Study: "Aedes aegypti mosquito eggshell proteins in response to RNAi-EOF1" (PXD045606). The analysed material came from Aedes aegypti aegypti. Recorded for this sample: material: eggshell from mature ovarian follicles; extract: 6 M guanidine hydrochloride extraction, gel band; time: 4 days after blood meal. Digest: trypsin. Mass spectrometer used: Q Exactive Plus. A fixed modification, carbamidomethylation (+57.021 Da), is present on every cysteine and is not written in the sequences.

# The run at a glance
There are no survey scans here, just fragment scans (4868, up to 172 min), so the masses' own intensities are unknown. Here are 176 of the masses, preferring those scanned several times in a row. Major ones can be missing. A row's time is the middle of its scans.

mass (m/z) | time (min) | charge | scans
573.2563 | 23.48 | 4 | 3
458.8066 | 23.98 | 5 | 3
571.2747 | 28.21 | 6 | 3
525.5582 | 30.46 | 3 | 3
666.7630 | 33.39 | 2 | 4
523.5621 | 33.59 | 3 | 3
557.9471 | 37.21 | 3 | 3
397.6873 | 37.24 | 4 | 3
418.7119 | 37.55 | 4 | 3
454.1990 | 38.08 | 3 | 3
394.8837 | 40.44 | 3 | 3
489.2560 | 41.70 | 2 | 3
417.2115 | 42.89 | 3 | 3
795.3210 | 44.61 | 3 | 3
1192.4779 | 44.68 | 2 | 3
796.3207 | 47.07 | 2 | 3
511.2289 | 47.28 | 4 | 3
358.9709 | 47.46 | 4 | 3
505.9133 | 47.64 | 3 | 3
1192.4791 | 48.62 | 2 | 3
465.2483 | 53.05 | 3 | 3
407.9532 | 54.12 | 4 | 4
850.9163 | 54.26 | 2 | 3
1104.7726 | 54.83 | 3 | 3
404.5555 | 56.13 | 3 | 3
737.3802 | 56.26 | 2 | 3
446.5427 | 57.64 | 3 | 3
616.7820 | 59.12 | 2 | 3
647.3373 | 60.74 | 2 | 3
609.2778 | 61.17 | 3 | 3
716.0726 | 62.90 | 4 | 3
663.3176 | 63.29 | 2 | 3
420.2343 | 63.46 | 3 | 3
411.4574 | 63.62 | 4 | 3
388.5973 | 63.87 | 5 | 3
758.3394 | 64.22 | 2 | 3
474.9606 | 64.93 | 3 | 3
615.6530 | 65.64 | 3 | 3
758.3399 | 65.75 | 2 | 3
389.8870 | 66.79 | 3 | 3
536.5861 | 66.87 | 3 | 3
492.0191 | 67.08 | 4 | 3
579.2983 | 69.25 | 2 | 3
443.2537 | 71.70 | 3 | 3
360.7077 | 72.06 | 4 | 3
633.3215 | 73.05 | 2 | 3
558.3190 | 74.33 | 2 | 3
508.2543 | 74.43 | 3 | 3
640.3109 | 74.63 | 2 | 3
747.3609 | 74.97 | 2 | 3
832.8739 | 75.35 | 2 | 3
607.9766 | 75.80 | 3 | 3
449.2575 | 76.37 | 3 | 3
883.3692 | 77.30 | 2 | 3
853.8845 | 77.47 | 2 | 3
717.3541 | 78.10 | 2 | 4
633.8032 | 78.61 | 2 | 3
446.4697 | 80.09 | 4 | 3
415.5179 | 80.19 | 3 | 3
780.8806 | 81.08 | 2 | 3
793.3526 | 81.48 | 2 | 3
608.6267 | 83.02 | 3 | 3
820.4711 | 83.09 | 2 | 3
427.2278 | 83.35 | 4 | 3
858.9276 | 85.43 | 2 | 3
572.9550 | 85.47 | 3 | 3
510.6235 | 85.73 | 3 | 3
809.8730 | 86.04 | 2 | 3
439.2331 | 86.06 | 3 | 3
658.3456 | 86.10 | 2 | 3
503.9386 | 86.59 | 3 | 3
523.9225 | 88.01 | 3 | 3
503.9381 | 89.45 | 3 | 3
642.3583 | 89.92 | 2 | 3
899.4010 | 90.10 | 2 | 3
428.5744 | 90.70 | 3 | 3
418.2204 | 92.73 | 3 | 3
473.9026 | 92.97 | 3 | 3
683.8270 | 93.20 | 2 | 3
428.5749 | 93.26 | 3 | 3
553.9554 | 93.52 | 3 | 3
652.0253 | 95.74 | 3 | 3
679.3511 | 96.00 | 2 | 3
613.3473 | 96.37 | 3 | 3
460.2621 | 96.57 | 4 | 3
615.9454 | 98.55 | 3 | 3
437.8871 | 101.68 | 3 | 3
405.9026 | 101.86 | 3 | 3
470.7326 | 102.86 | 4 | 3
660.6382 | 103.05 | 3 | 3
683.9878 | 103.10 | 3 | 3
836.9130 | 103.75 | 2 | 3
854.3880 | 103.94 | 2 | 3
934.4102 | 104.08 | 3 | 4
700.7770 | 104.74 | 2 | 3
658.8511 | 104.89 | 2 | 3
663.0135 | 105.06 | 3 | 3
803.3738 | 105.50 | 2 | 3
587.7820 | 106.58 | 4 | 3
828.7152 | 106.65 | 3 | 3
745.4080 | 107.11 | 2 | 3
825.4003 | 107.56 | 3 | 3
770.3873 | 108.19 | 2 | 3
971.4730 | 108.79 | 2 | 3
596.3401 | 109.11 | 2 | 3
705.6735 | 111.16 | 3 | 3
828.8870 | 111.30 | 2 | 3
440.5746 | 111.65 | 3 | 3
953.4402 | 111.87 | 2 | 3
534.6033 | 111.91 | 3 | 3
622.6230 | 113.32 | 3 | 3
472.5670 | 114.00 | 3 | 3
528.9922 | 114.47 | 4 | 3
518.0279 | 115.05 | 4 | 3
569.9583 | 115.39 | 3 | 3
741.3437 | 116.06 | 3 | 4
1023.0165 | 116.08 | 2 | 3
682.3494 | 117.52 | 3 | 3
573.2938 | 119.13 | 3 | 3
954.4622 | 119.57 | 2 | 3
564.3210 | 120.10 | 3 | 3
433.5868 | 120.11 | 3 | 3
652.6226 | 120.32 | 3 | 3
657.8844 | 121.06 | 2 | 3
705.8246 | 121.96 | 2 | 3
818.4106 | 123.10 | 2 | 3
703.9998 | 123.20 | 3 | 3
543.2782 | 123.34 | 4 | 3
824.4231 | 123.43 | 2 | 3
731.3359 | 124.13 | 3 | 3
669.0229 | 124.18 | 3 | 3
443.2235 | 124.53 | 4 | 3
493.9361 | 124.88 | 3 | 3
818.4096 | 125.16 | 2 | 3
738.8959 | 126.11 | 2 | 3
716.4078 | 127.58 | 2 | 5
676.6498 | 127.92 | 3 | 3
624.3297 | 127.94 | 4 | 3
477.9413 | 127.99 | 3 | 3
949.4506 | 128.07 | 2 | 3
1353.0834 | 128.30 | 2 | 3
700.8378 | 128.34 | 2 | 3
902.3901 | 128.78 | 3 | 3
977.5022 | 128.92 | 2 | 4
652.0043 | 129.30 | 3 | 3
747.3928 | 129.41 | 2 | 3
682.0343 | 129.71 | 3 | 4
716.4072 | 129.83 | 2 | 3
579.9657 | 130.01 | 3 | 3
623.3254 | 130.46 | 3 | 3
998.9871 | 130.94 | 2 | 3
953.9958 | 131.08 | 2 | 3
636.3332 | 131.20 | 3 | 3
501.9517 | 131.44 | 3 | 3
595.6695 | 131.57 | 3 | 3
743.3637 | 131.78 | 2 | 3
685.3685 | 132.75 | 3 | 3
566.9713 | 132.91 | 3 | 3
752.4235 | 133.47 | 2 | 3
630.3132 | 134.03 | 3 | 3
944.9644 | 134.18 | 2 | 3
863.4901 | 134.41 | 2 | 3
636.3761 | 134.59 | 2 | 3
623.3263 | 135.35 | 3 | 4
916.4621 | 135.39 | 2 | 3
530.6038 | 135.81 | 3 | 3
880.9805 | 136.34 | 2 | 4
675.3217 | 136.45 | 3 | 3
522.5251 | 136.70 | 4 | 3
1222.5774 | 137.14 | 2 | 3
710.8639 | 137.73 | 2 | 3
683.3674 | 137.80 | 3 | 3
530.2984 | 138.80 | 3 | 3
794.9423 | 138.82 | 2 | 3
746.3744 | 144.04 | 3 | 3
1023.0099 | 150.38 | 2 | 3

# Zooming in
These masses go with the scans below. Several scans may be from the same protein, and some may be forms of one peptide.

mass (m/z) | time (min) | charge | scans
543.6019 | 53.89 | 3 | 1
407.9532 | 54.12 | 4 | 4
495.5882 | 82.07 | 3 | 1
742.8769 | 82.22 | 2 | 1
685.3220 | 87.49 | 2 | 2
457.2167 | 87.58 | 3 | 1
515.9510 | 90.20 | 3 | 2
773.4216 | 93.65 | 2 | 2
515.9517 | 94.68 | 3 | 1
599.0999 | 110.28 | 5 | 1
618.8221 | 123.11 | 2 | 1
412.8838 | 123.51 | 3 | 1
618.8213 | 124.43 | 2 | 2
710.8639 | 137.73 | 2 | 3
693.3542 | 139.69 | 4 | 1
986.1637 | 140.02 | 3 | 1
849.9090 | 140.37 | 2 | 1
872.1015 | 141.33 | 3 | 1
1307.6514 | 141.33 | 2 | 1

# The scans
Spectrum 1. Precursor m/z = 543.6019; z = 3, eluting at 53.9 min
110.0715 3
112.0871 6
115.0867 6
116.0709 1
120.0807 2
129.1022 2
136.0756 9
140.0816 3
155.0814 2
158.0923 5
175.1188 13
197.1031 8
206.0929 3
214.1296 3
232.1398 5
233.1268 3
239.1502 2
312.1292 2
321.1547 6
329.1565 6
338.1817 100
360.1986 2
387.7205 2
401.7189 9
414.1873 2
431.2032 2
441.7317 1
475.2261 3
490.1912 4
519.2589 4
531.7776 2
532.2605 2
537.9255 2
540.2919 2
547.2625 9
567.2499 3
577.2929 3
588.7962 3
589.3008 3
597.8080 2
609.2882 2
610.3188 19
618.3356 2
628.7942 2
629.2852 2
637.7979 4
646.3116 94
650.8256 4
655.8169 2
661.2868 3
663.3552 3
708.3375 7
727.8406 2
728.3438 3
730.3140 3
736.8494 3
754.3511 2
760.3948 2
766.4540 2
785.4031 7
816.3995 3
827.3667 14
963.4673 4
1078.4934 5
Peak identities: 112.09 -> imm. R-NH3 | 120.08 -> imm. F | 136.08 -> imm. Y | 158.09 -> y1-NH3 | 175.12 -> y1 | 197.10 -> b2-NH3 | 214.13 -> b2 | 312.13 -> b3-NH3 | 321.15 -> y2-NH3 | 329.16 -> b3 | 338.18 -> y2 | 401.72 -> b7^2 | 414.19 -> y6^2 | 441.73 -> b8-NH3^2 | 490.19 -> int(PYND) | 531.78 -> b9^2 | 537.93 -> prec-NH3^3 | 547.26 -> b5 | 567.25 -> y4 | 577.29 -> y9^2 | 588.80 -> b10^2 | 589.30 -> b10^2 isotope | 637.80 -> b11-NH3^2 | 646.31 -> b11^2 | 650.83 -> y10^2 | 708.34 -> y11^2 | 727.84 -> b12^2 | 728.34 -> b12^2 isotope | 730.31 -> y5 | 785.40 -> b7-NH3 | 827.37 -> y6
Possible peptides: {"GRDFAVRPYNDYR": "strong"}
Protein: Chorion peroxidase (pxt, P82600)

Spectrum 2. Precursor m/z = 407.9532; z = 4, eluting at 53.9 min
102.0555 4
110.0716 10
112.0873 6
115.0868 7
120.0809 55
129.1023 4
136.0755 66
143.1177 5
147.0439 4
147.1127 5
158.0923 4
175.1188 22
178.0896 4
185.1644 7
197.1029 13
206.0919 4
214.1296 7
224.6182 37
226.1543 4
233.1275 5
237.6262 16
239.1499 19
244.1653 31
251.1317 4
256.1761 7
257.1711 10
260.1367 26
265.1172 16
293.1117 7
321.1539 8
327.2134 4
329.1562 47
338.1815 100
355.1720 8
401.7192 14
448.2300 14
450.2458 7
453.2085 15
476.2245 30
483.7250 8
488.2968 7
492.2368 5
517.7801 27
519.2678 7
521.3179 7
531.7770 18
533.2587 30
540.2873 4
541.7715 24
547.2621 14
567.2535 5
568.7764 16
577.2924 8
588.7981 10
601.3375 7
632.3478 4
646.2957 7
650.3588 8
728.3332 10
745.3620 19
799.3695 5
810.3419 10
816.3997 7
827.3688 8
Same neutral mass as scan 1, at another charge and at about the same time. The peaks in common include that scan's b7^2, b9^2, b10^2, y1, y2, y4, y6 and y9^2.
Peak identities: 112.09 -> imm. R-NH3 | 120.08 -> imm. F | 136.08 -> imm. Y | 158.09 -> y1-NH3 | 175.12 -> y1 | 197.10 -> b2-NH3 | 214.13 -> b2 | 256.18 -> int(VR) | 321.15 -> y2-NH3 | 327.21 -> int(AVR) | 329.16 -> b3 | 338.18 -> y2 | 401.72 -> b7^2 | 448.23 -> a4 | 450.25 -> b8^2 | 453.21 -> y3 | 476.22 -> b4 | 483.73 -> y7-NH3^2 | 492.24 -> y7^2 | 519.27 -> a5 | 531.78 -> b9^2 | 533.26 -> y8-NH3^2 | 541.77 -> y8^2 | 547.26 -> b5 | 567.25 -> y4 | 568.78 -> y9-NH3^2 | 577.29 -> y9^2 | 588.80 -> b10^2 | 810.34 -> y6-NH3 | 827.37 -> y6
Possible peptides: {"GRDFAVRPYNDYR": "very strong"}
Protein: Chorion peroxidase (pxt, P82600)

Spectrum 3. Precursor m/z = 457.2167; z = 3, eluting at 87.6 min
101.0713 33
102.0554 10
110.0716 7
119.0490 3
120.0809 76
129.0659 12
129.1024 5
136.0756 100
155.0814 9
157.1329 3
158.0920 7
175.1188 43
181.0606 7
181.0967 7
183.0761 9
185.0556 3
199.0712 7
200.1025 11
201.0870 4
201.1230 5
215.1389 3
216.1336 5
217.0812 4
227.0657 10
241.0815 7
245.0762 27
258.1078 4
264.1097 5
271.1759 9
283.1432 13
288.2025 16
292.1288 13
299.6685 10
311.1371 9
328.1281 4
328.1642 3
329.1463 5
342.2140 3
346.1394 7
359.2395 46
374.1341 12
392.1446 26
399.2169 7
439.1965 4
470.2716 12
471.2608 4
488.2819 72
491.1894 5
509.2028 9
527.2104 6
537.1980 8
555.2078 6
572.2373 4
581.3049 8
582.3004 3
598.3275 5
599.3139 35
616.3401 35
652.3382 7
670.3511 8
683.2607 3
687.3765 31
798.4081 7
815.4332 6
Peak identities: 101.07 -> imm. Q | 102.06 -> a1 | 120.08 -> imm. F | 136.08 -> imm. Y | 158.09 -> y1-NH3 | 175.12 -> y1 | 183.08 -> int(EA-H2O) | 200.10 -> int(QA) | 201.09 -> int(EA) | 217.08 -> a2 | 227.07 -> b2-H2O | 245.08 -> b2 | 258.11 -> int(QE) | 271.18 -> y2-NH3 | 283.14 -> int(FY-CO) | 288.20 -> y2 | 292.13 -> int(YQ) | 299.67 -> y5-H2O^2 | 311.14 -> int(FY) | 329.15 -> int(AQE) | 342.21 -> y3-NH3 | 359.24 -> y3 | 374.13 -> b3-H2O | 392.14 -> b3 | 399.22 -> y7-H2O^2 | 439.20 -> int(FYQ) | 470.27 -> y4-H2O | 488.28 -> y4 | 527.21 -> a4 | 537.20 -> b4-H2O | 555.21 -> b4 | 598.33 -> y5-H2O | 599.31 -> y5-NH3 | 616.34 -> y5 | 670.35 -> y6-NH3 | 683.26 -> b5 | 687.38 -> y6 | 798.41 -> y7-NH3 | 815.43 -> y7
Possible peptides: {"EDFYQAQEALR": "very strong"}
Protein: Chorion peroxidase (pxt, P82600)

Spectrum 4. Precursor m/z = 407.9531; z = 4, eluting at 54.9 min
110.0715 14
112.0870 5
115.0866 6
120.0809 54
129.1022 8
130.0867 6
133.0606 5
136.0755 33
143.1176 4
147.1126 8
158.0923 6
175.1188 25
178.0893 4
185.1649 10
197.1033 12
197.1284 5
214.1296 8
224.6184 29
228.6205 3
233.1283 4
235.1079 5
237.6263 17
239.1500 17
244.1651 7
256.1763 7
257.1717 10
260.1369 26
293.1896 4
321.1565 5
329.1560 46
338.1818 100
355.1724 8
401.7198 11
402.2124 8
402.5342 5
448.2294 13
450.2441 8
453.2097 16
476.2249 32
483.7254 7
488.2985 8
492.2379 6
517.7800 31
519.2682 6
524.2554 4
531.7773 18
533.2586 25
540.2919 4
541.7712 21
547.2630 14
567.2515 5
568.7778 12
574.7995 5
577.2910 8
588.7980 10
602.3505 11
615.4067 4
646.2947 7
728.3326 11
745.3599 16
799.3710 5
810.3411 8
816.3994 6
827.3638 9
Same precursor as scan 2. The peaks in common include scan 2's y1, y2, y3, y4, y6, y7^2, y8^2 and y9^2.
Peak identities: 112.09 -> imm. R-NH3 | 120.08 -> imm. F | 136.08 -> imm. Y | 158.09 -> y1-NH3 | 175.12 -> y1 | 197.10 -> b2-NH3 | 214.13 -> b2 | 256.18 -> int(VR) | 321.16 -> y2-NH3 | 329.16 -> b3 | 338.18 -> y2 | 401.72 -> b7^2 | 448.23 -> a4 | 450.24 -> b8^2 | 453.21 -> y3 | 476.22 -> b4 | 483.73 -> y7-NH3^2 | 492.24 -> y7^2 | 519.27 -> a5 | 531.78 -> b9^2 | 533.26 -> y8-NH3^2 | 541.77 -> y8^2 | 547.26 -> b5 | 567.25 -> y4 | 568.78 -> y9-NH3^2 | 577.29 -> y9^2 | 588.80 -> b10^2 | 810.34 -> y6-NH3 | 827.36 -> y6
Possible peptides: {"GRDFAVRPYNDYR": "very strong"}
Protein: Chorion peroxidase (pxt, P82600)

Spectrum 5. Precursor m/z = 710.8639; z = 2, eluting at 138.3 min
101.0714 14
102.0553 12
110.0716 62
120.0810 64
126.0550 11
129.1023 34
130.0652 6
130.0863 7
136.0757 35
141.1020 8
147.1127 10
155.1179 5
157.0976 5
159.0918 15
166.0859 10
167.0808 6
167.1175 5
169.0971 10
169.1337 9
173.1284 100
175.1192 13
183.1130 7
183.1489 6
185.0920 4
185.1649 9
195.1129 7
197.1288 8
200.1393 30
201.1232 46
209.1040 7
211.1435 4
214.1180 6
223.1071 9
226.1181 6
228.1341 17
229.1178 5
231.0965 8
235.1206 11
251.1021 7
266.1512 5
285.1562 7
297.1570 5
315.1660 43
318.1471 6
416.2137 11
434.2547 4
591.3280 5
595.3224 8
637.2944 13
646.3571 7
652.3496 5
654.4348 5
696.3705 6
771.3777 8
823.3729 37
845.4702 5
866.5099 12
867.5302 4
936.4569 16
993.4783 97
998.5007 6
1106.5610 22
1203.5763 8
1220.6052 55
Peak identities: 102.06 -> imm. E | 120.08 -> imm. F | 159.09 -> imm. W | 166.09 -> y1 | 173.13 -> a2 | 183.11 -> b2-H2O | 200.14 -> int(NL-CO) | 201.12 -> b2 | 214.12 -> int(VN) | 223.11 -> y2 | 228.13 -> int(NL) | 285.16 -> int(NLG) | 297.16 -> b3-H2O | 315.17 -> b3 | 637.29 -> y5 | 823.37 -> y6 | 936.46 -> y7 | 993.48 -> y8 | 1106.56 -> y9 | 1203.58 -> y10-NH3 | 1220.61 -> y10
Possible peptides: {"TVNLGLWREEGF": "very strong"}
Protein: Chorion peroxidase (pxt, P82600)

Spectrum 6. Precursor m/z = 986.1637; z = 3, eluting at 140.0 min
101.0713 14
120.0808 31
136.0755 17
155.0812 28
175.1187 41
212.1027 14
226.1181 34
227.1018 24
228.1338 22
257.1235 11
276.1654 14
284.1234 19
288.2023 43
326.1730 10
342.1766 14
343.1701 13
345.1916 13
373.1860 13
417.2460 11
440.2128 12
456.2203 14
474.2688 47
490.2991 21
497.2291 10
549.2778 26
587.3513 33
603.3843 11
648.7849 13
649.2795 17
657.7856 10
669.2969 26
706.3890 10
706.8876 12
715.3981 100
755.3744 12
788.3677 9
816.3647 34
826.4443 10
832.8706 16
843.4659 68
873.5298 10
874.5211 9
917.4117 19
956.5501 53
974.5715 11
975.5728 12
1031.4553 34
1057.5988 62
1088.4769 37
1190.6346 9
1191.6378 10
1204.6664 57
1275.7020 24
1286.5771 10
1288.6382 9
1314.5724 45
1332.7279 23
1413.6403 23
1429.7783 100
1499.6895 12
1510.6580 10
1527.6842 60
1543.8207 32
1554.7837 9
Peak identities: 101.07 -> imm. Q | 120.08 -> imm. F | 136.08 -> imm. Y | 155.08 -> int(GP) | 175.12 -> y1 | 212.10 -> int(NP) | 226.12 -> int(PGA) | 227.10 -> int(PE) | 257.12 -> int(QQ) | 284.12 -> int(GPE) | 288.20 -> y2 | 326.17 -> int(PEV) | 343.17 -> b3 | 373.19 -> int(PGAF) | 417.25 -> y3 | 440.21 -> int(PEVN) | 474.27 -> y4 | 587.35 -> y5 | 648.78 -> b11-H2O^2 | 649.28 -> b11-NH3^2 | 657.79 -> b11^2 | 669.30 -> b5 | 706.39 -> y13-H2O^2 | 706.89 -> y13-H2O^2 isotope | 788.37 -> a6 | 816.36 -> b6 | 826.44 -> y7-NH3 | 832.87 -> b15-NH3^2 | 843.47 -> y7 | 917.41 -> b7 | 956.55 -> y8 | 1031.46 -> b8 | 1057.60 -> y9 | 1088.48 -> b9 | 1204.67 -> y10 | 1275.70 -> y11 | 1286.58 -> a11 | 1314.57 -> b11 | 1332.73 -> y12 | 1413.64 -> b12 | 1429.78 -> y13 | 1499.69 -> a13 | 1510.66 -> b13-NH3 | 1527.68 -> b13 | 1543.82 -> y14
Possible peptides: {"ADRYYFTNGPEVNPGAFTLQQLGEIR": "strong"}
Protein: Chorion peroxidase (pxt, P82600)
Probable second peptide in the scan: VQNINANPVNSVIDATNSETGNVITITR, 3+, precursor 985.51. Ions: 228.13 -> b2 | 276.17 -> y2 | 342.18 -> b3 | 490.30 -> y4 | 603.38 -> y5 | 1190.63 -> y11

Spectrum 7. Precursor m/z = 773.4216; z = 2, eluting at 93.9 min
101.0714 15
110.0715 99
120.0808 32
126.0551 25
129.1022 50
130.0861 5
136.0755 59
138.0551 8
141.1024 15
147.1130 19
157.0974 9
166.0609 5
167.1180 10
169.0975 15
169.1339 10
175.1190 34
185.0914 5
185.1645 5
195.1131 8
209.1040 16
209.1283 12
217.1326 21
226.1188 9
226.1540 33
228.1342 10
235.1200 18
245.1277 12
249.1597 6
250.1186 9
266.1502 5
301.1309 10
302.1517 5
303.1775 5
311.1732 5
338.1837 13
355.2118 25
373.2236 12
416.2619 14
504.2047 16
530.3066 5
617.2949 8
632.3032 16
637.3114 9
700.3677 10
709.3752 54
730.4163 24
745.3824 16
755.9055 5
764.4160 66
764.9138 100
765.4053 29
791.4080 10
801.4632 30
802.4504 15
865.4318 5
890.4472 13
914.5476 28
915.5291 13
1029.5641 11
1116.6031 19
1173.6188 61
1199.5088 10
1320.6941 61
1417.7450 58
Peak identities: 101.07 -> imm. Q | 120.08 -> imm. F | 175.12 -> y1 | 209.13 -> b2-NH3 | 217.13 -> int(PF-CO) | 226.15 -> b2 | 228.13 -> int(LN) | 245.13 -> int(PF) | 302.15 -> int(PFG) | 303.18 -> y2 | 355.21 -> b3-H2O | 373.22 -> b3 | 416.26 -> y3 | 530.31 -> y4 | 617.29 -> int(PFGSDL) | 632.30 -> b6 | 700.37 -> y13-H2O^2 | 709.38 -> y13^2 | 730.42 -> y6 | 745.38 -> b7 | 764.42 -> prec-H2O^2 | 764.91 -> prec-NH3^2 | 801.46 -> y7 | 914.55 -> y8 | 1029.56 -> y9 | 1116.60 -> y10 | 1173.62 -> y11 | 1320.69 -> y12 | 1417.75 -> y13
Possible peptides: {"KPFGSDLASLNIQR": "weak", "KPFGSDLASINIQR": "weak"}
Protein: Chorion peroxidase (pxt, P82600)

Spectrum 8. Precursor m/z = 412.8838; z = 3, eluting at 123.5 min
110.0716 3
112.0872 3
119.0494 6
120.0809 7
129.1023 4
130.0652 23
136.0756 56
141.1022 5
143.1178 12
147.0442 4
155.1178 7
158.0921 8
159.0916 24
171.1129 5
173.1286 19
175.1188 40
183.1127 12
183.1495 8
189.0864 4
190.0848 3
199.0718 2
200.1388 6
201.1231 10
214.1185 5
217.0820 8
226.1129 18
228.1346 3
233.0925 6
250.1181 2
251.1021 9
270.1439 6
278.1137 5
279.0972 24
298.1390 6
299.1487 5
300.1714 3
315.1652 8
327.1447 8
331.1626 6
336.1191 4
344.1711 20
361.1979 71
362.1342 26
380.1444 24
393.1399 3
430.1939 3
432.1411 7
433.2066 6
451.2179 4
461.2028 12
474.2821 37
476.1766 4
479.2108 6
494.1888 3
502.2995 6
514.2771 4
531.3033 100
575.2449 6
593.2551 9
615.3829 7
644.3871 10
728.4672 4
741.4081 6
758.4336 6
Peak identities: 112.09 -> imm. R-NH3 | 136.08 -> imm. Y | 143.12 -> int(LG-CO) | 158.09 -> y1-NH3 | 159.09 -> imm. W | 171.11 -> int(LG) | 173.13 -> int(TV-CO) | 175.12 -> y1 | 183.11 -> int(TV-H2O) | 189.09 -> int(DT-CO) | 199.07 -> int(DT-H2O) | 200.14 -> int(NL-CO) | 201.12 -> int(TV) | 214.12 -> int(VN) | 217.08 -> int(DT) | 228.13 -> int(NL) | 251.10 -> a2 | 279.10 -> b2 | 300.17 -> int(LW) | 315.17 -> int(TVN) | 344.17 -> y2-NH3 | 361.20 -> y2 | 362.13 -> b3-H2O | 380.14 -> b3 | 430.19 -> int(DTVN) | 451.22 -> a4 | 461.20 -> b4-H2O | 474.28 -> y3 | 479.21 -> b4 | 514.28 -> y4-NH3 | 531.30 -> y4 | 575.24 -> b5-H2O | 593.26 -> b5 | 644.39 -> y5 | 741.41 -> y6-NH3 | 758.43 -> y6
Possible peptides: {"YDTVNLGLWR": "very strong"}
Protein: Chorion peroxidase (pxt, P82600)

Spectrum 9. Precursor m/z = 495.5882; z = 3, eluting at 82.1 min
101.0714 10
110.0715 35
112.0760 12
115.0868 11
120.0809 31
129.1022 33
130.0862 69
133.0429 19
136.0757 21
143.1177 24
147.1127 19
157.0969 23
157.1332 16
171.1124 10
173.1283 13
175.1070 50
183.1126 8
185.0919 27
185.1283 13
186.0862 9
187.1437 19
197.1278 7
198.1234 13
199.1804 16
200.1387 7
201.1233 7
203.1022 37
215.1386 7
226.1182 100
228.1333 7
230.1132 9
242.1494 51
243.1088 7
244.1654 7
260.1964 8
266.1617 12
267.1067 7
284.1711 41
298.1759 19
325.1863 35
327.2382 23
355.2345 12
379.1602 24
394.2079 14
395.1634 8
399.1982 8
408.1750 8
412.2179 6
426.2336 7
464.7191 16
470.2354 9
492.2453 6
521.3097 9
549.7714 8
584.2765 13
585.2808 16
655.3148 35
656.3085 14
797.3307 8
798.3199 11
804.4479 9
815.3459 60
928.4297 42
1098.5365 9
Peak identities: 110.07 -> imm. H | 129.10 -> y1-H2O | 130.09 -> y1-NH3 | 133.04 -> imm. C(cam) | 143.12 -> int(GI-CO) | 147.11 -> y1 | 157.13 -> int(LA-CO) | 171.11 -> int(GI) | 175.11 -> a2 | 185.09 -> b2-H2O | 185.13 -> int(LA) | 186.09 -> int(AN) | 187.14 -> int(TL-CO) | 197.13 -> int(TL-H2O) | 203.10 -> b2 | 215.14 -> int(TL) | 242.15 -> int(LAG) | 266.16 -> y2-H2O | 284.17 -> y2 | 298.18 -> b3-H2O | 355.23 -> int(LAGI) | 399.20 -> y3 | 408.18 -> y7^2 | 426.23 -> b5-H2O | 464.72 -> y8^2 | 470.24 -> y4 | 549.77 -> y10^2 | 584.28 -> y5 | 655.31 -> y6 | 797.33 -> y7-H2O | 798.32 -> y7-NH3 | 815.35 -> y7 | 928.43 -> y8 | 1098.54 -> y10
Possible peptides: {"TTLAGIICANADHK": "very strong"}
Protein: Chorion peroxidase (pxt, P82600)

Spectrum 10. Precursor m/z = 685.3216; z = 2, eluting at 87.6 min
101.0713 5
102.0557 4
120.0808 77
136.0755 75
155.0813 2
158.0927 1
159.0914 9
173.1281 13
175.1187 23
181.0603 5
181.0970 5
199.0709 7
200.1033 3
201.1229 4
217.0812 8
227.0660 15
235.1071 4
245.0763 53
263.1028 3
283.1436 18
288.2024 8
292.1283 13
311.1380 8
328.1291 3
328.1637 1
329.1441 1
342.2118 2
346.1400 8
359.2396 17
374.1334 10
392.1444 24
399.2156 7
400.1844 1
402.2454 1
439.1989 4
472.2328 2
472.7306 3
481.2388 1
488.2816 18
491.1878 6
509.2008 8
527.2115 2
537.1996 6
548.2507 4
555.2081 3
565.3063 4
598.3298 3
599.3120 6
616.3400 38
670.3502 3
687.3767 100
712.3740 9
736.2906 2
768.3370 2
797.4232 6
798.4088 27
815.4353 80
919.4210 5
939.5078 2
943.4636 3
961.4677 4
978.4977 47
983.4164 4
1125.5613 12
The same neutral mass as scan 3, at another charge and at about the same time. Recurring here: scan 3's b4, y1, y2, y3, y4, y5, y6 and y7.
Peak identities: 101.07 -> imm. Q | 102.06 -> a1 | 120.08 -> imm. F | 136.08 -> imm. Y | 158.09 -> y1-NH3 | 175.12 -> y1 | 200.10 -> int(QA) | 217.08 -> a2 | 227.07 -> b2-H2O | 235.11 -> int(DF-CO) | 245.08 -> b2 | 263.10 -> int(DF) | 283.14 -> int(FY-CO) | 288.20 -> y2 | 292.13 -> int(YQ) | 311.14 -> int(FY) | 328.16 -> int(QAQ) | 329.14 -> int(AQE) | 342.21 -> y3-NH3 | 359.24 -> y3 | 374.13 -> b3-H2O | 392.14 -> b3 | 399.22 -> y7-H2O^2 | 400.18 -> int(AQEA) | 439.20 -> int(FYQ) | 481.24 -> y8-NH3^2 | 488.28 -> y4 | 527.21 -> a4 | 537.20 -> b4-H2O | 555.21 -> b4 | 598.33 -> y5-H2O | 599.31 -> y5-NH3 | 616.34 -> y5 | 670.35 -> y6-NH3 | 687.38 -> y6 | 736.29 -> b6-H2O | 797.42 -> y7-H2O | 798.41 -> y7-NH3 | 815.44 -> y7 | 961.47 -> y8-NH3 | 978.50 -> y8 | 1125.56 -> y9
Possible peptides: {"EDFYQAQEALR": "very strong"}
Protein: Chorion peroxidase (pxt, P82600)
Probable second peptide in the scan: SLAEM[Oxidation]HSQSQNLFYLNR, 3+, precursor 685.33. Ions: 201.12 -> b2 | 402.25 -> y3 | 565.31 -> y4 | 712.37 -> y5 | 939.51 -> y7

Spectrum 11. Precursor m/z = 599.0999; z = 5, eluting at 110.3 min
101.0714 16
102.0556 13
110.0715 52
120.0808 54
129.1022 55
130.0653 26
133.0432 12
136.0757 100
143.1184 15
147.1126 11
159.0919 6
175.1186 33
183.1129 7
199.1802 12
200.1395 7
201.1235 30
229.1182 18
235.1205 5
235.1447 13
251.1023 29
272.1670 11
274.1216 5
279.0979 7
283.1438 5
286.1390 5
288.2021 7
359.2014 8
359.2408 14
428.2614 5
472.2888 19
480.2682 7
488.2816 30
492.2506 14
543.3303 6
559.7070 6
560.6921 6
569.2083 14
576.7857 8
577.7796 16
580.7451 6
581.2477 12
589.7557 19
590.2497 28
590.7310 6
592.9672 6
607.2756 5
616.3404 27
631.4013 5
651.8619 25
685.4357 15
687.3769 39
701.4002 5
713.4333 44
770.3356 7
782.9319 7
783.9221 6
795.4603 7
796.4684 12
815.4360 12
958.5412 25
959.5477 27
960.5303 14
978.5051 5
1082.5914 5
Against scan 10, the neutral mass is about 1621.83 Da heavier. Recurring here: that scan's y1, y2, y3, y4, y5, y6, y7 and y8.
Peak identities: 101.07 -> imm. Q | 102.06 -> imm. E | 110.07 -> imm. H | 120.08 -> imm. F | 133.04 -> imm. C(cam) | 136.08 -> imm. Y | 175.12 -> y1 | 272.17 -> b5^2 | 274.12 -> int(IC) | 288.20 -> y2 | 359.20 -> b3 | 359.24 -> y3 | 472.29 -> b4 | 488.28 -> y4 | 543.33 -> b5 | 616.34 -> y5 | 685.44 -> a7 | 687.38 -> y6 | 713.43 -> b7 | 815.44 -> y7 | 978.51 -> y8
Possible peptides: {"RTTLAGIICANADHKEDFYQAQEALR": "strong"}
Protein: Chorion peroxidase (pxt, P82600)

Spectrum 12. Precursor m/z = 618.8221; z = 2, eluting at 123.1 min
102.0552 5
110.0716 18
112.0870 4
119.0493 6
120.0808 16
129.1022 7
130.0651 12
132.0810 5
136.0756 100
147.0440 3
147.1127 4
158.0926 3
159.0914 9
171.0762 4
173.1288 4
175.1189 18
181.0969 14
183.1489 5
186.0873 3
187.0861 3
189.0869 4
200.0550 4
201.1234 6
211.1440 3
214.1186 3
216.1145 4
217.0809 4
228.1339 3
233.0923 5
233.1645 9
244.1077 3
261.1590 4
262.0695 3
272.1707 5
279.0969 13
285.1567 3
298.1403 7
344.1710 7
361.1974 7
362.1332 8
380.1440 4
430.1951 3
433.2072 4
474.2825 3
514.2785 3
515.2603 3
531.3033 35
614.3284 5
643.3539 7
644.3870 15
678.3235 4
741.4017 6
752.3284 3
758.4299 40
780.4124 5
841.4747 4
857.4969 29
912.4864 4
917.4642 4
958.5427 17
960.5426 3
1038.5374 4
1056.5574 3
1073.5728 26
The same neutral mass as scan 8, in a different charge state and at about the same time. Shared peaks include scan 8's b2, b3, y1, y2, y3, y4, y5 and y6.
Peak identities: 112.09 -> imm. R-NH3 | 136.08 -> imm. Y | 158.09 -> y1-NH3 | 159.09 -> imm. W | 173.13 -> int(TV-CO) | 175.12 -> y1 | 189.09 -> int(DT-CO) | 201.12 -> int(TV) | 214.12 -> int(VN) | 217.08 -> int(DT) | 228.13 -> int(NL) | 279.10 -> b2 | 285.16 -> int(NLG) | 344.17 -> y2-NH3 | 361.20 -> y2 | 362.13 -> b3-H2O | 380.14 -> b3 | 430.20 -> int(DTVN) | 474.28 -> y3 | 514.28 -> y4-NH3 | 531.30 -> y4 | 644.39 -> y5 | 741.40 -> y6-NH3 | 758.43 -> y6 | 857.50 -> y7 | 958.54 -> y8 | 1073.57 -> y9
Possible peptides: {"YDTVNLGLWR": "very strong"}
Protein: Chorion peroxidase (pxt, P82600)

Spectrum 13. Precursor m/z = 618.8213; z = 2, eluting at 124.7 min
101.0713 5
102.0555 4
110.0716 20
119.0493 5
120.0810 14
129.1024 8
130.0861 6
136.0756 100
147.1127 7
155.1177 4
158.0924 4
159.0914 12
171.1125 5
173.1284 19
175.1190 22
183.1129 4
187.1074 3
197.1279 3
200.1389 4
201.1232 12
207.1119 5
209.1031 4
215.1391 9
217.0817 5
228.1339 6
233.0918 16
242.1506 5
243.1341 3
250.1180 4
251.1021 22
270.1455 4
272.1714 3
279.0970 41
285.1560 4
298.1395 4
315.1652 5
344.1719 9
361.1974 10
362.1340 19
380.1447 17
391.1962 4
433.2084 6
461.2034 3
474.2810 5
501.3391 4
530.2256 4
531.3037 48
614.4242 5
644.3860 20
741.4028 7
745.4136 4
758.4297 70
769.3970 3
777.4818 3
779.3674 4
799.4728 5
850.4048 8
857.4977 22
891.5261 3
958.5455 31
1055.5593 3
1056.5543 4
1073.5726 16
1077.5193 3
The same neutral mass as scan 8, in a different charge state. The peaks in common include that scan's b2, b3, y1, y2, y3, y4, y5 and y6.
Peak identities: 136.08 -> imm. Y | 158.09 -> y1-NH3 | 159.09 -> imm. W | 171.11 -> int(LG) | 173.13 -> int(TV-CO) | 175.12 -> y1 | 183.11 -> int(TV-H2O) | 200.14 -> int(NL-CO) | 201.12 -> int(TV) | 217.08 -> int(DT) | 228.13 -> int(NL) | 251.10 -> a2 | 279.10 -> b2 | 285.16 -> int(NLG) | 315.17 -> int(TVN) | 344.17 -> y2-NH3 | 361.20 -> y2 | 362.13 -> b3-H2O | 380.14 -> b3 | 461.20 -> b4-H2O | 474.28 -> y3 | 531.30 -> y4 | 644.39 -> y5 | 741.40 -> y6-NH3 | 758.43 -> y6 | 857.50 -> y7 | 958.55 -> y8 | 1055.56 -> y9-H2O | 1056.55 -> y9-NH3 | 1073.57 -> y9
Possible peptides: {"YDTVNLGLWR": "very strong"}
Protein: Chorion peroxidase (pxt, P82600)

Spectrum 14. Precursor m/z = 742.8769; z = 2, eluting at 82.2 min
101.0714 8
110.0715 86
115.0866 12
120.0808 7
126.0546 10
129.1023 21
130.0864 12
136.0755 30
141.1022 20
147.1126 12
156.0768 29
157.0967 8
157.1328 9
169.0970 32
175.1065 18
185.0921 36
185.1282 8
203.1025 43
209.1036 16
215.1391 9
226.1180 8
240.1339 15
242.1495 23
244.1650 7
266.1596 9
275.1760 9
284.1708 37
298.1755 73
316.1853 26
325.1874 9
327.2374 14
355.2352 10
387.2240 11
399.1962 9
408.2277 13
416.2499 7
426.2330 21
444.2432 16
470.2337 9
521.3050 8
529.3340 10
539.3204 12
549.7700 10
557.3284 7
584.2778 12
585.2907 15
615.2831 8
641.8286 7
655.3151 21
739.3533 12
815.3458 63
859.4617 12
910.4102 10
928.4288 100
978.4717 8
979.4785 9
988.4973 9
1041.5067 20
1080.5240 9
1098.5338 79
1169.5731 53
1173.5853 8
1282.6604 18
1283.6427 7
Same neutral mass as scan 9, at another charge and at about the same time. The peaks in common include that scan's y3, y4, y5, y6, y7, y8, y10 and y10^2.
Peak identities: 110.07 -> imm. H | 129.10 -> y1-H2O | 130.09 -> y1-NH3 | 147.11 -> y1 | 157.13 -> int(LA-CO) | 175.11 -> a2 | 185.09 -> b2-H2O | 185.13 -> int(LA) | 203.10 -> b2 | 215.14 -> int(TL) | 242.15 -> int(LAG) | 266.16 -> y2-H2O | 284.17 -> y2 | 298.18 -> b3-H2O | 316.19 -> b3 | 355.24 -> int(LAGI) | 387.22 -> b4 | 399.20 -> y3 | 416.25 -> a5 | 426.23 -> b5-H2O | 444.24 -> b5 | 470.23 -> y4 | 529.33 -> a6 | 539.32 -> b6-H2O | 549.77 -> y10^2 | 557.33 -> b6 | 584.28 -> y5 | 585.29 -> y11^2 | 641.83 -> y12^2 | 655.32 -> y6 | 815.35 -> y7 | 910.41 -> y8-H2O | 928.43 -> y8 | 1041.51 -> y9 | 1080.52 -> y10-H2O | 1098.53 -> y10 | 1169.57 -> y11 | 1282.66 -> y12
Possible peptides: {"TTLAGIICANADHK": "very strong"}
Protein: Chorion peroxidase (pxt, P82600)

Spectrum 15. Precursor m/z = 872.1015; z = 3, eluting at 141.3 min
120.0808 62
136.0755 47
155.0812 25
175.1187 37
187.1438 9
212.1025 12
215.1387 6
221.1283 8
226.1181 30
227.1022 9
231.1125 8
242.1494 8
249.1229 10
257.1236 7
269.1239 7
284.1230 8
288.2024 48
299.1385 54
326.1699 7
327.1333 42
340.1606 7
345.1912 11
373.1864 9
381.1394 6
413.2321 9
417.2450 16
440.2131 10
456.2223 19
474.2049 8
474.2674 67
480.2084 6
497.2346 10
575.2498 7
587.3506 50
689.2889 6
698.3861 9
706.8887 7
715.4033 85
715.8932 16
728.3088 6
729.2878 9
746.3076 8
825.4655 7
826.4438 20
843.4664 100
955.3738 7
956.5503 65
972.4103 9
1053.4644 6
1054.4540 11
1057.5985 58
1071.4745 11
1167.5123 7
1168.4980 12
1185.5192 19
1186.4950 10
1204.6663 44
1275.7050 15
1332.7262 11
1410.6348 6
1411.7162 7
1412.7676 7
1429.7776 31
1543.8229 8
Compared with scan 6, this peptide measures about 342.19 Da lighter. The peaks in common include scan 6's y7, y8, y9, y10, y11, y12, y13 and y14. Moved by the same mass: scan 6's b9 to 746.31 (b6 here), b12 to 1071.47 (b9 here), b13 to 1185.52 (b10 here).
Peak identities: 120.08 -> imm. F | 136.08 -> imm. Y | 155.08 -> int(GP) | 175.12 -> y1 | 187.14 -> int(TL-CO) | 212.10 -> int(NP) | 215.14 -> int(TL) | 221.13 -> int(FT-CO) | 226.12 -> int(PGA) | 227.10 -> int(PE) | 231.11 -> int(FT-H2O) | 242.15 -> int(LQ) | 249.12 -> int(FT) | 257.12 -> int(QQ) | 269.12 -> int(NGP) | 284.12 -> int(GPE) | 288.20 -> y2 | 299.14 -> a2 | 326.17 -> int(PEV) | 327.13 -> b2 | 340.16 -> int(NPGA) | 373.19 -> int(PGAF) | 413.23 -> y7-H2O^2 | 417.25 -> y3 | 440.21 -> int(PEVN) | 474.20 -> b3 | 474.27 -> y4 | 575.25 -> b4 | 587.35 -> y5 | 689.29 -> b5 | 698.39 -> y6-NH3 | 715.40 -> y6 | 728.31 -> b6-H2O | 729.29 -> b6-NH3 | 746.31 -> b6 | 826.44 -> y7-NH3 | 843.47 -> y7 | 955.37 -> b8-NH3 | 956.55 -> y8 | 972.41 -> b8 | 1053.46 -> b9-H2O | 1054.45 -> b9-NH3 | 1057.60 -> y9 | 1071.47 -> b9 | 1167.51 -> b10-H2O | 1168.50 -> b10-NH3 | 1185.52 -> b10 | 1204.67 -> y10 | 1275.71 -> y11 | 1332.73 -> y12 | 1410.63 -> b13 | 1429.78 -> y13 | 1543.82 -> y14
Possible peptides: {"YYFTNGPEVNPGAFTLQQLGEIR": "very strong"}
Protein: Chorion peroxidase (pxt, P82600)

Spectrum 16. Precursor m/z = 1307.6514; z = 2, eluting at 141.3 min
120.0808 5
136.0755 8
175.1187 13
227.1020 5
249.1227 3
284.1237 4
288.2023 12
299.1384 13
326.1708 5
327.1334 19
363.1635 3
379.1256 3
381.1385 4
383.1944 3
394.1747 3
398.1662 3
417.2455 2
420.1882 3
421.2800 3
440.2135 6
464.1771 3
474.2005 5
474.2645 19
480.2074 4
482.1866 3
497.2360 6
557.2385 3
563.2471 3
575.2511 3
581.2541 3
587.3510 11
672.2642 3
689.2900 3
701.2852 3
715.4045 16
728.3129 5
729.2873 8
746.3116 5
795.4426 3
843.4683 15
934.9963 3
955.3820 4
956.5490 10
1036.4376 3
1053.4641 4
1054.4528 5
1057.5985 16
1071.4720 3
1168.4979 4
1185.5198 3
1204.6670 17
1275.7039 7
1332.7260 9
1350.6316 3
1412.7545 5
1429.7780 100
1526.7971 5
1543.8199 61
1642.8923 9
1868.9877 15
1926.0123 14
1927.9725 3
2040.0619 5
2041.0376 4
Same neutral mass as scan 15, in a different charge state and at about the same time. Shared peaks include scan 15's y7, y8, y9, y10, y11, y12, y13 and y14.
Peak identities: 120.08 -> imm. F | 136.08 -> imm. Y | 175.12 -> y1 | 227.10 -> int(PE) | 249.12 -> int(FT) | 284.12 -> int(GPE) | 288.20 -> y2 | 299.14 -> a2 | 326.17 -> int(PEV) | 327.13 -> b2 | 363.16 -> int(FTN) | 383.19 -> int(GPEV) | 398.17 -> int(NGPE) | 417.25 -> y3 | 420.19 -> int(FTNG) | 440.21 -> int(PEVN) | 474.20 -> b3 | 474.26 -> y4 | 557.24 -> b4-H2O | 575.25 -> b4 | 587.35 -> y5 | 672.26 -> b5-NH3 | 689.29 -> b5 | 715.40 -> y6 | 729.29 -> b6-NH3 | 746.31 -> b6 | 843.47 -> y7 | 935.00 -> y17^2 | 955.38 -> b8-NH3 | 956.55 -> y8 | 1053.46 -> b9-H2O | 1054.45 -> b9-NH3 | 1057.60 -> y9 | 1071.47 -> b9 | 1168.50 -> b10-NH3 | 1185.52 -> b10 | 1204.67 -> y10 | 1275.70 -> y11 | 1332.73 -> y12 | 1412.75 -> y13-NH3 | 1429.78 -> y13 | 1526.80 -> y14-NH3 | 1543.82 -> y14 | 1642.89 -> y15 | 1868.99 -> y17 | 1926.01 -> y18 | 2040.06 -> y19
Possible peptides: {"YYFTNGPEVNPGAFTLQQLGEIR": "very strong"}
Protein: Chorion peroxidase (pxt, P82600)

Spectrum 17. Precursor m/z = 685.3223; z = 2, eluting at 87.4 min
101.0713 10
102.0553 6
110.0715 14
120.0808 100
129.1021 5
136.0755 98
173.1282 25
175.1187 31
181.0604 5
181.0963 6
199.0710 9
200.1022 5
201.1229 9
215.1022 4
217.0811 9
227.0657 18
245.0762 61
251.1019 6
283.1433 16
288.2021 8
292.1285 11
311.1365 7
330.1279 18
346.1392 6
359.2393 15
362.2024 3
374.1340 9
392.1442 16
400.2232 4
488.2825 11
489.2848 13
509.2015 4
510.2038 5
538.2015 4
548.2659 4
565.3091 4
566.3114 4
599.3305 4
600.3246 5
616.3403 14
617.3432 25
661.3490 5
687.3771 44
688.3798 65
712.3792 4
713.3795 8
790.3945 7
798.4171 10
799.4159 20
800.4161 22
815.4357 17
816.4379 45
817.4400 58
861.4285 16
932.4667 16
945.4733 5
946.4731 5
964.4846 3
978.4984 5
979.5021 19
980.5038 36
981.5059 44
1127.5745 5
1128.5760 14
The same precursor as scan 10 and at about the same time. Shared peaks include scan 10's y1, y2, y3, y4, y5, y6, y7 and y8.
Peak identities: 101.07 -> imm. Q | 102.06 -> a1 | 120.08 -> imm. F | 136.08 -> imm. Y | 175.12 -> y1 | 200.10 -> int(QA) | 217.08 -> a2 | 227.07 -> b2-H2O | 245.08 -> b2 | 283.14 -> int(FY-CO) | 288.20 -> y2 | 292.13 -> int(YQ) | 311.14 -> int(FY) | 359.24 -> y3 | 374.13 -> b3-H2O | 392.14 -> b3 | 488.28 -> y4 | 616.34 -> y5 | 687.38 -> y6 | 815.44 -> y7 | 978.50 -> y8
Possible peptides: {"EDFYQAQEALR": "very strong"}
Protein: Chorion peroxidase (pxt, P82600)

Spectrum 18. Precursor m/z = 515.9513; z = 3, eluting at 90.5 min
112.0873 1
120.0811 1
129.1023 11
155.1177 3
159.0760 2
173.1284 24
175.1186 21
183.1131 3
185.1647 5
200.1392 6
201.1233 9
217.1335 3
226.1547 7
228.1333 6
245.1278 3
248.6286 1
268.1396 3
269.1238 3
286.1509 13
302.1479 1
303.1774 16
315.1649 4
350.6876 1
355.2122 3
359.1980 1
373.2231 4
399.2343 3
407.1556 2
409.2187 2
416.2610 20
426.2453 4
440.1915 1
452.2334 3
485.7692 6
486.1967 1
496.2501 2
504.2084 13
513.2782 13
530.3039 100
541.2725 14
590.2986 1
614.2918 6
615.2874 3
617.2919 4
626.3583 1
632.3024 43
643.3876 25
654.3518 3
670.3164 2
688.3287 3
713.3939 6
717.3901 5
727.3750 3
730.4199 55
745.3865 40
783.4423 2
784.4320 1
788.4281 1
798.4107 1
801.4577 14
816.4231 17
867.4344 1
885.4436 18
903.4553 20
Peak identities: 112.09 -> imm. R-NH3 | 120.08 -> imm. F | 159.08 -> int(AS) | 173.13 -> int(SL-CO) | 175.12 -> y1 | 183.11 -> int(SL-H2O) | 200.14 -> int(LN-CO) | 201.12 -> int(SL) | 217.13 -> int(PF-CO) | 226.15 -> b2 | 228.13 -> int(LN) | 245.13 -> int(PF) | 286.15 -> y2-NH3 | 302.15 -> int(PFG) | 303.18 -> y2 | 315.16 -> int(SLN) | 355.21 -> b3-H2O | 373.22 -> b3 | 399.23 -> y3-NH3 | 407.16 -> int(FGSD) | 416.26 -> y3 | 452.23 -> b9^2 | 504.21 -> int(PFGSD) | 513.28 -> y4-NH3 | 530.30 -> y4 | 614.29 -> b6-H2O | 617.29 -> int(PFGSDL) | 626.36 -> y5-NH3 | 632.30 -> b6 | 643.39 -> y5 | 713.39 -> y6-NH3 | 717.39 -> a7 | 727.38 -> b7-H2O | 730.42 -> y6 | 745.39 -> b7 | 783.44 -> y7-H2O | 784.43 -> y7-NH3 | 788.43 -> a8 | 798.41 -> b8-H2O | 801.46 -> y7 | 816.42 -> b8 | 885.44 -> b9-H2O | 903.46 -> b9
Possible peptides: {"KPFGSDLASLNIQR": "weak", "KPFGSDLASINIQR": "weak"}
Protein: Chorion peroxidase (pxt, P82600)

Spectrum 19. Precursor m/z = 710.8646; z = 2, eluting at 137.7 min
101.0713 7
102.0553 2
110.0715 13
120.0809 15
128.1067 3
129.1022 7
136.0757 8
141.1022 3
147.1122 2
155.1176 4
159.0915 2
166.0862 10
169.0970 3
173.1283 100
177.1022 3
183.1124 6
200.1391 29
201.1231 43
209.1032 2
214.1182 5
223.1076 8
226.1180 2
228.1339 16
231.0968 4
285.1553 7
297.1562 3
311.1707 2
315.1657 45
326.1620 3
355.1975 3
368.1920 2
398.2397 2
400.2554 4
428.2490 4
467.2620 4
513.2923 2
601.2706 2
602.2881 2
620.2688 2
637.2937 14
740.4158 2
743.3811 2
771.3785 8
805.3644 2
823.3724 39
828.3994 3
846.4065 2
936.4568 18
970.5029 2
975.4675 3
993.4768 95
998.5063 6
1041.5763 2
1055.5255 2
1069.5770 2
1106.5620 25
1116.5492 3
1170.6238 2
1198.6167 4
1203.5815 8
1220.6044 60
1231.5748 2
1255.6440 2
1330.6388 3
The same precursor as scan 5. Recurring here: that scan's y1, y2, y5, y6, y7, y8, y9 and y10.
Peak identities: 102.06 -> imm. E | 120.08 -> imm. F | 159.09 -> imm. W | 166.09 -> y1 | 173.13 -> a2 | 183.11 -> b2-H2O | 200.14 -> int(NL-CO) | 201.12 -> b2 | 214.12 -> int(VN) | 223.11 -> y2 | 228.13 -> int(NL) | 285.16 -> int(NLG) | 297.16 -> b3-H2O | 315.17 -> b3 | 398.24 -> int(NLGL) | 400.26 -> a4 | 428.25 -> b4 | 467.26 -> b5-H2O | 513.29 -> int(GLWR) | 601.27 -> int(WREE) | 602.29 -> y10-NH3^2 | 620.27 -> y5-NH3 | 637.29 -> y5 | 805.36 -> y6-H2O | 823.37 -> y6 | 936.46 -> y7 | 975.47 -> y8-H2O | 993.48 -> y8 | 1041.58 -> a9 | 1069.58 -> b9 | 1106.56 -> y9 | 1170.62 -> a10 | 1198.62 -> b10 | 1203.58 -> y10-NH3 | 1220.60 -> y10 | 1255.64 -> b11
Possible peptides: {"TVNLGLWREEGF": "very strong"}
Protein: Chorion peroxidase (pxt, P82600)

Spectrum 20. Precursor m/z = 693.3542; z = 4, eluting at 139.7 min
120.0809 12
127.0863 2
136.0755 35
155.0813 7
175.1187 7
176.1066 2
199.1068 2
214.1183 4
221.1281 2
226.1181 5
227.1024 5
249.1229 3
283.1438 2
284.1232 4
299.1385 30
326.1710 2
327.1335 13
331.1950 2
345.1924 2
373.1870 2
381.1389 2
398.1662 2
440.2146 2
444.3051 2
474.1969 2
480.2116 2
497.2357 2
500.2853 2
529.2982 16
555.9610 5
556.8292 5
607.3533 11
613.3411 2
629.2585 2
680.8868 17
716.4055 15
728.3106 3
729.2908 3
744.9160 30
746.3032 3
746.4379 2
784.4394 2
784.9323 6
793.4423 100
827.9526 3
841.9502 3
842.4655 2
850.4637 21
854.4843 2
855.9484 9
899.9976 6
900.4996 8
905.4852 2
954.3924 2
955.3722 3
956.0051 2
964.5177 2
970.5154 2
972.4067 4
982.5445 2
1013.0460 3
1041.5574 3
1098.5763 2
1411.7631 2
Against scan 16, the neutral mass is about 156.10 Da heavier. Recurring here: scan 16's b2, b3 and y1. Shifted by that mass, divided by the ion's charge: scan 16's y2 to 444.31 (y3 here), y17^2 to 1013.05 (y18^2 here).
Peak identities: 120.08 -> imm. F | 127.09 -> int(GP-CO) | 136.08 -> imm. Y | 155.08 -> int(GP) | 175.12 -> y1 | 199.11 -> int(PE-CO) | 214.12 -> int(VN) | 221.13 -> int(FT-CO) | 226.12 -> int(PGA) | 227.10 -> int(PE) | 249.12 -> int(FT) | 284.12 -> int(GPE) | 299.14 -> a2 | 326.17 -> int(PEV) | 327.13 -> b2 | 373.19 -> int(PGAF) | 398.17 -> int(NGPE) | 440.21 -> int(PEVN) | 444.31 -> y3 | 474.20 -> b3 | 500.29 -> y8^2 | 529.30 -> y14^3 | 556.83 -> y9^2 | 607.35 -> y10^2 | 613.34 -> y5-NH3 | 680.89 -> y11^2 | 716.41 -> y12^2 | 729.29 -> b6-NH3 | 744.92 -> y13^2 | 784.44 -> y14-H2O^2 | 784.93 -> y14-NH3^2 | 793.44 -> y14^2 | 841.95 -> y15-NH3^2 | 850.46 -> y15^2 | 854.48 -> y7-NH3 | 900.00 -> y16^2 | 900.50 -> y16^2 isotope | 954.39 -> b8-H2O | 955.37 -> b8-NH3 | 956.01 -> y17-NH3^2 | 964.52 -> y17^2 | 972.41 -> b8 | 982.54 -> y8-NH3 | 1013.05 -> y18^2 | 1041.56 -> y19^2 | 1098.58 -> y20^2
Possible peptides: {"YYFTNGPEVNPGAFTLQQLGEIRR": "very strong"}
Protein: Chorion peroxidase (pxt, P82600)

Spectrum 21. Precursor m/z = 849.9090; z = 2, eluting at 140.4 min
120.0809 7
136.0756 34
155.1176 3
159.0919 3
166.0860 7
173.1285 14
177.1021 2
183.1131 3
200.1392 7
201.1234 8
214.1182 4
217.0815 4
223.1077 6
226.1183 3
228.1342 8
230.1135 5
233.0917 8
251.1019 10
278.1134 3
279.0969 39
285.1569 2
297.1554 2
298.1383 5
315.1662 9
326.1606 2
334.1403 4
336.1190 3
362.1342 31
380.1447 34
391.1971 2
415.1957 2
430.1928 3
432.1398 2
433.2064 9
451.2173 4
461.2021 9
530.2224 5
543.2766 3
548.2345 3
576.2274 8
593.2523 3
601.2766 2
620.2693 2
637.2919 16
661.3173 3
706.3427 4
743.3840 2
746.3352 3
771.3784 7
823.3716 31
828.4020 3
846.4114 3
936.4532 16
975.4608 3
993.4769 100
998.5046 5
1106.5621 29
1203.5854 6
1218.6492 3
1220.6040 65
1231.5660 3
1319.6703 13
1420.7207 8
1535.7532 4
Against scan 19, this peptide measures about 278.09 Da heavier. Recurring here: scan 19's y1, y2, y5, y6, y7, y8, y9 and y10. Moved by the same mass: scan 19's b3 to 593.25 (b5 here), b4 to 706.34 (b6 here).
Peak identities: 120.08 -> imm. F | 136.08 -> imm. Y | 159.09 -> imm. W | 166.09 -> y1 | 173.13 -> int(TV-CO) | 183.11 -> int(TV-H2O) | 200.14 -> int(NL-CO) | 201.12 -> int(TV) | 214.12 -> int(VN) | 217.08 -> int(DT) | 223.11 -> y2 | 228.13 -> int(NL) | 251.10 -> a2 | 279.10 -> b2 | 285.16 -> int(NLG) | 297.16 -> int(TVN-H2O) | 315.17 -> int(TVN) | 334.14 -> y3-H2O | 362.13 -> b3-H2O | 380.14 -> b3 | 415.20 -> int(REE) | 430.19 -> int(DTVN) | 461.20 -> b4-H2O | 576.23 -> b5-NH3 | 593.25 -> b5 | 601.28 -> int(WREE) | 620.27 -> y5-NH3 | 637.29 -> y5 | 706.34 -> b6 | 746.34 -> b7-NH3 | 823.37 -> y6 | 936.45 -> y7 | 975.46 -> y8-H2O | 993.48 -> y8 | 1106.56 -> y9 | 1203.59 -> y10-NH3 | 1220.60 -> y10 | 1319.67 -> y11 | 1420.72 -> y12 | 1535.75 -> y13
Possible peptides: {"YDTVNLGLWREEGF": "very strong"}
Protein: Chorion peroxidase (pxt, P82600)

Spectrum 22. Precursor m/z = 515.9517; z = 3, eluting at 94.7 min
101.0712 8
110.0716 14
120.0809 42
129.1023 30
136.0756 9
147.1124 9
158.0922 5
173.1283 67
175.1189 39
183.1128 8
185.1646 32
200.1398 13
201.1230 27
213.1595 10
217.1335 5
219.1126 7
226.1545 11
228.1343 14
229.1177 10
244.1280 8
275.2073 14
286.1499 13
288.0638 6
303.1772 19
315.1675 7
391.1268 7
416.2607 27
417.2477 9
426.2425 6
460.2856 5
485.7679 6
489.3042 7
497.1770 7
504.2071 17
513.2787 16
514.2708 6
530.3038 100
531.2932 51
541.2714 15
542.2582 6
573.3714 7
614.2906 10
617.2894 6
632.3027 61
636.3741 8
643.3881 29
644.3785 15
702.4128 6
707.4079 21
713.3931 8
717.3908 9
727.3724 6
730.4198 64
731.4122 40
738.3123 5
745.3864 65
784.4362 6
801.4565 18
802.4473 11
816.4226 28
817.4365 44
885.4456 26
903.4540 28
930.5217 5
Peak identities: 101.07 -> imm. Q | 120.08 -> imm. F | 158.09 -> y1-NH3 | 173.13 -> int(SL-CO) | 175.12 -> y1 | 183.11 -> int(SL-H2O) | 200.14 -> int(LN-CO) | 201.12 -> int(SL) | 226.15 -> b2 | 228.13 -> int(LN) | 229.12 -> int(DL) | 286.15 -> y2-NH3 | 303.18 -> y2 | 315.17 -> int(SLN) | 416.26 -> y3 | 504.21 -> int(PFGSD) | 513.28 -> y4-NH3 | 530.30 -> y4 | 614.29 -> b6-H2O | 617.29 -> int(PFGSDL) | 632.30 -> b6 | 643.39 -> y5 | 713.39 -> y6-NH3 | 717.39 -> a7 | 727.37 -> b7-H2O | 730.42 -> y6 | 745.39 -> b7 | 784.44 -> y7-NH3 | 801.46 -> y7 | 816.42 -> b8 | 885.45 -> b9-H2O | 903.45 -> b9
Possible peptides: {"KPFGSDLASLNIQR": "weak", "KPFGSDLASINIQR": "weak"}
Protein: Chorion peroxidase (pxt, P82600)

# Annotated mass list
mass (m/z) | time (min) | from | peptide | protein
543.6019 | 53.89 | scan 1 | GRDFAVRPYNDYR | pxt
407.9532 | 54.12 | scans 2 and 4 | GRDFAVRPYNDYR | pxt
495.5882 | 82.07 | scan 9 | TTLAGIICANADHK | pxt
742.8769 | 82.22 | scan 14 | TTLAGIICANADHK | pxt
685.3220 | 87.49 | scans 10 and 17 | EDFYQAQEALR | pxt
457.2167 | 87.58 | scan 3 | EDFYQAQEALR | pxt
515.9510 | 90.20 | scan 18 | KPFGSDLASLNIQR (I or L uncertain) | pxt
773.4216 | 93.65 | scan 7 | KPFGSDLASLNIQR (I or L uncertain) | pxt
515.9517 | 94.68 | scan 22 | KPFGSDLASLNIQR (I or L uncertain) | pxt
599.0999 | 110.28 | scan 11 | RTTLAGIICANADHKEDFYQAQEALR | pxt
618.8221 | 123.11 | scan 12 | YDTVNLGLWR | pxt
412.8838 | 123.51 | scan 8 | YDTVNLGLWR | pxt
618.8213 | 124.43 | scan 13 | YDTVNLGLWR | pxt
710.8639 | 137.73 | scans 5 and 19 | TVNLGLWREEGF | pxt
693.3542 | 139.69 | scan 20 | YYFTNGPEVNPGAFTLQQLGEIRR | pxt
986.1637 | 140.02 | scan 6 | ADRYYFTNGPEVNPGAFTLQQLGEIR | pxt
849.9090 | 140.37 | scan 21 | YDTVNLGLWREEGF | pxt
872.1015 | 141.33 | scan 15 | YYFTNGPEVNPGAFTLQQLGEIR | pxt
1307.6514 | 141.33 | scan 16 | YYFTNGPEVNPGAFTLQQLGEIR | pxt

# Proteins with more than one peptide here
- Scans 1, 2, 3, 4, 5, 6, 7, 8, 9, 10, 11, 12, 13, 14, 15, 16, 17, 18, 19, 20, 21 and 22: 11 peptides of Chorion peroxidase (pxt, P82600). These scans cover residues 620-646, 712-763 and 777-790 of its 790 residues.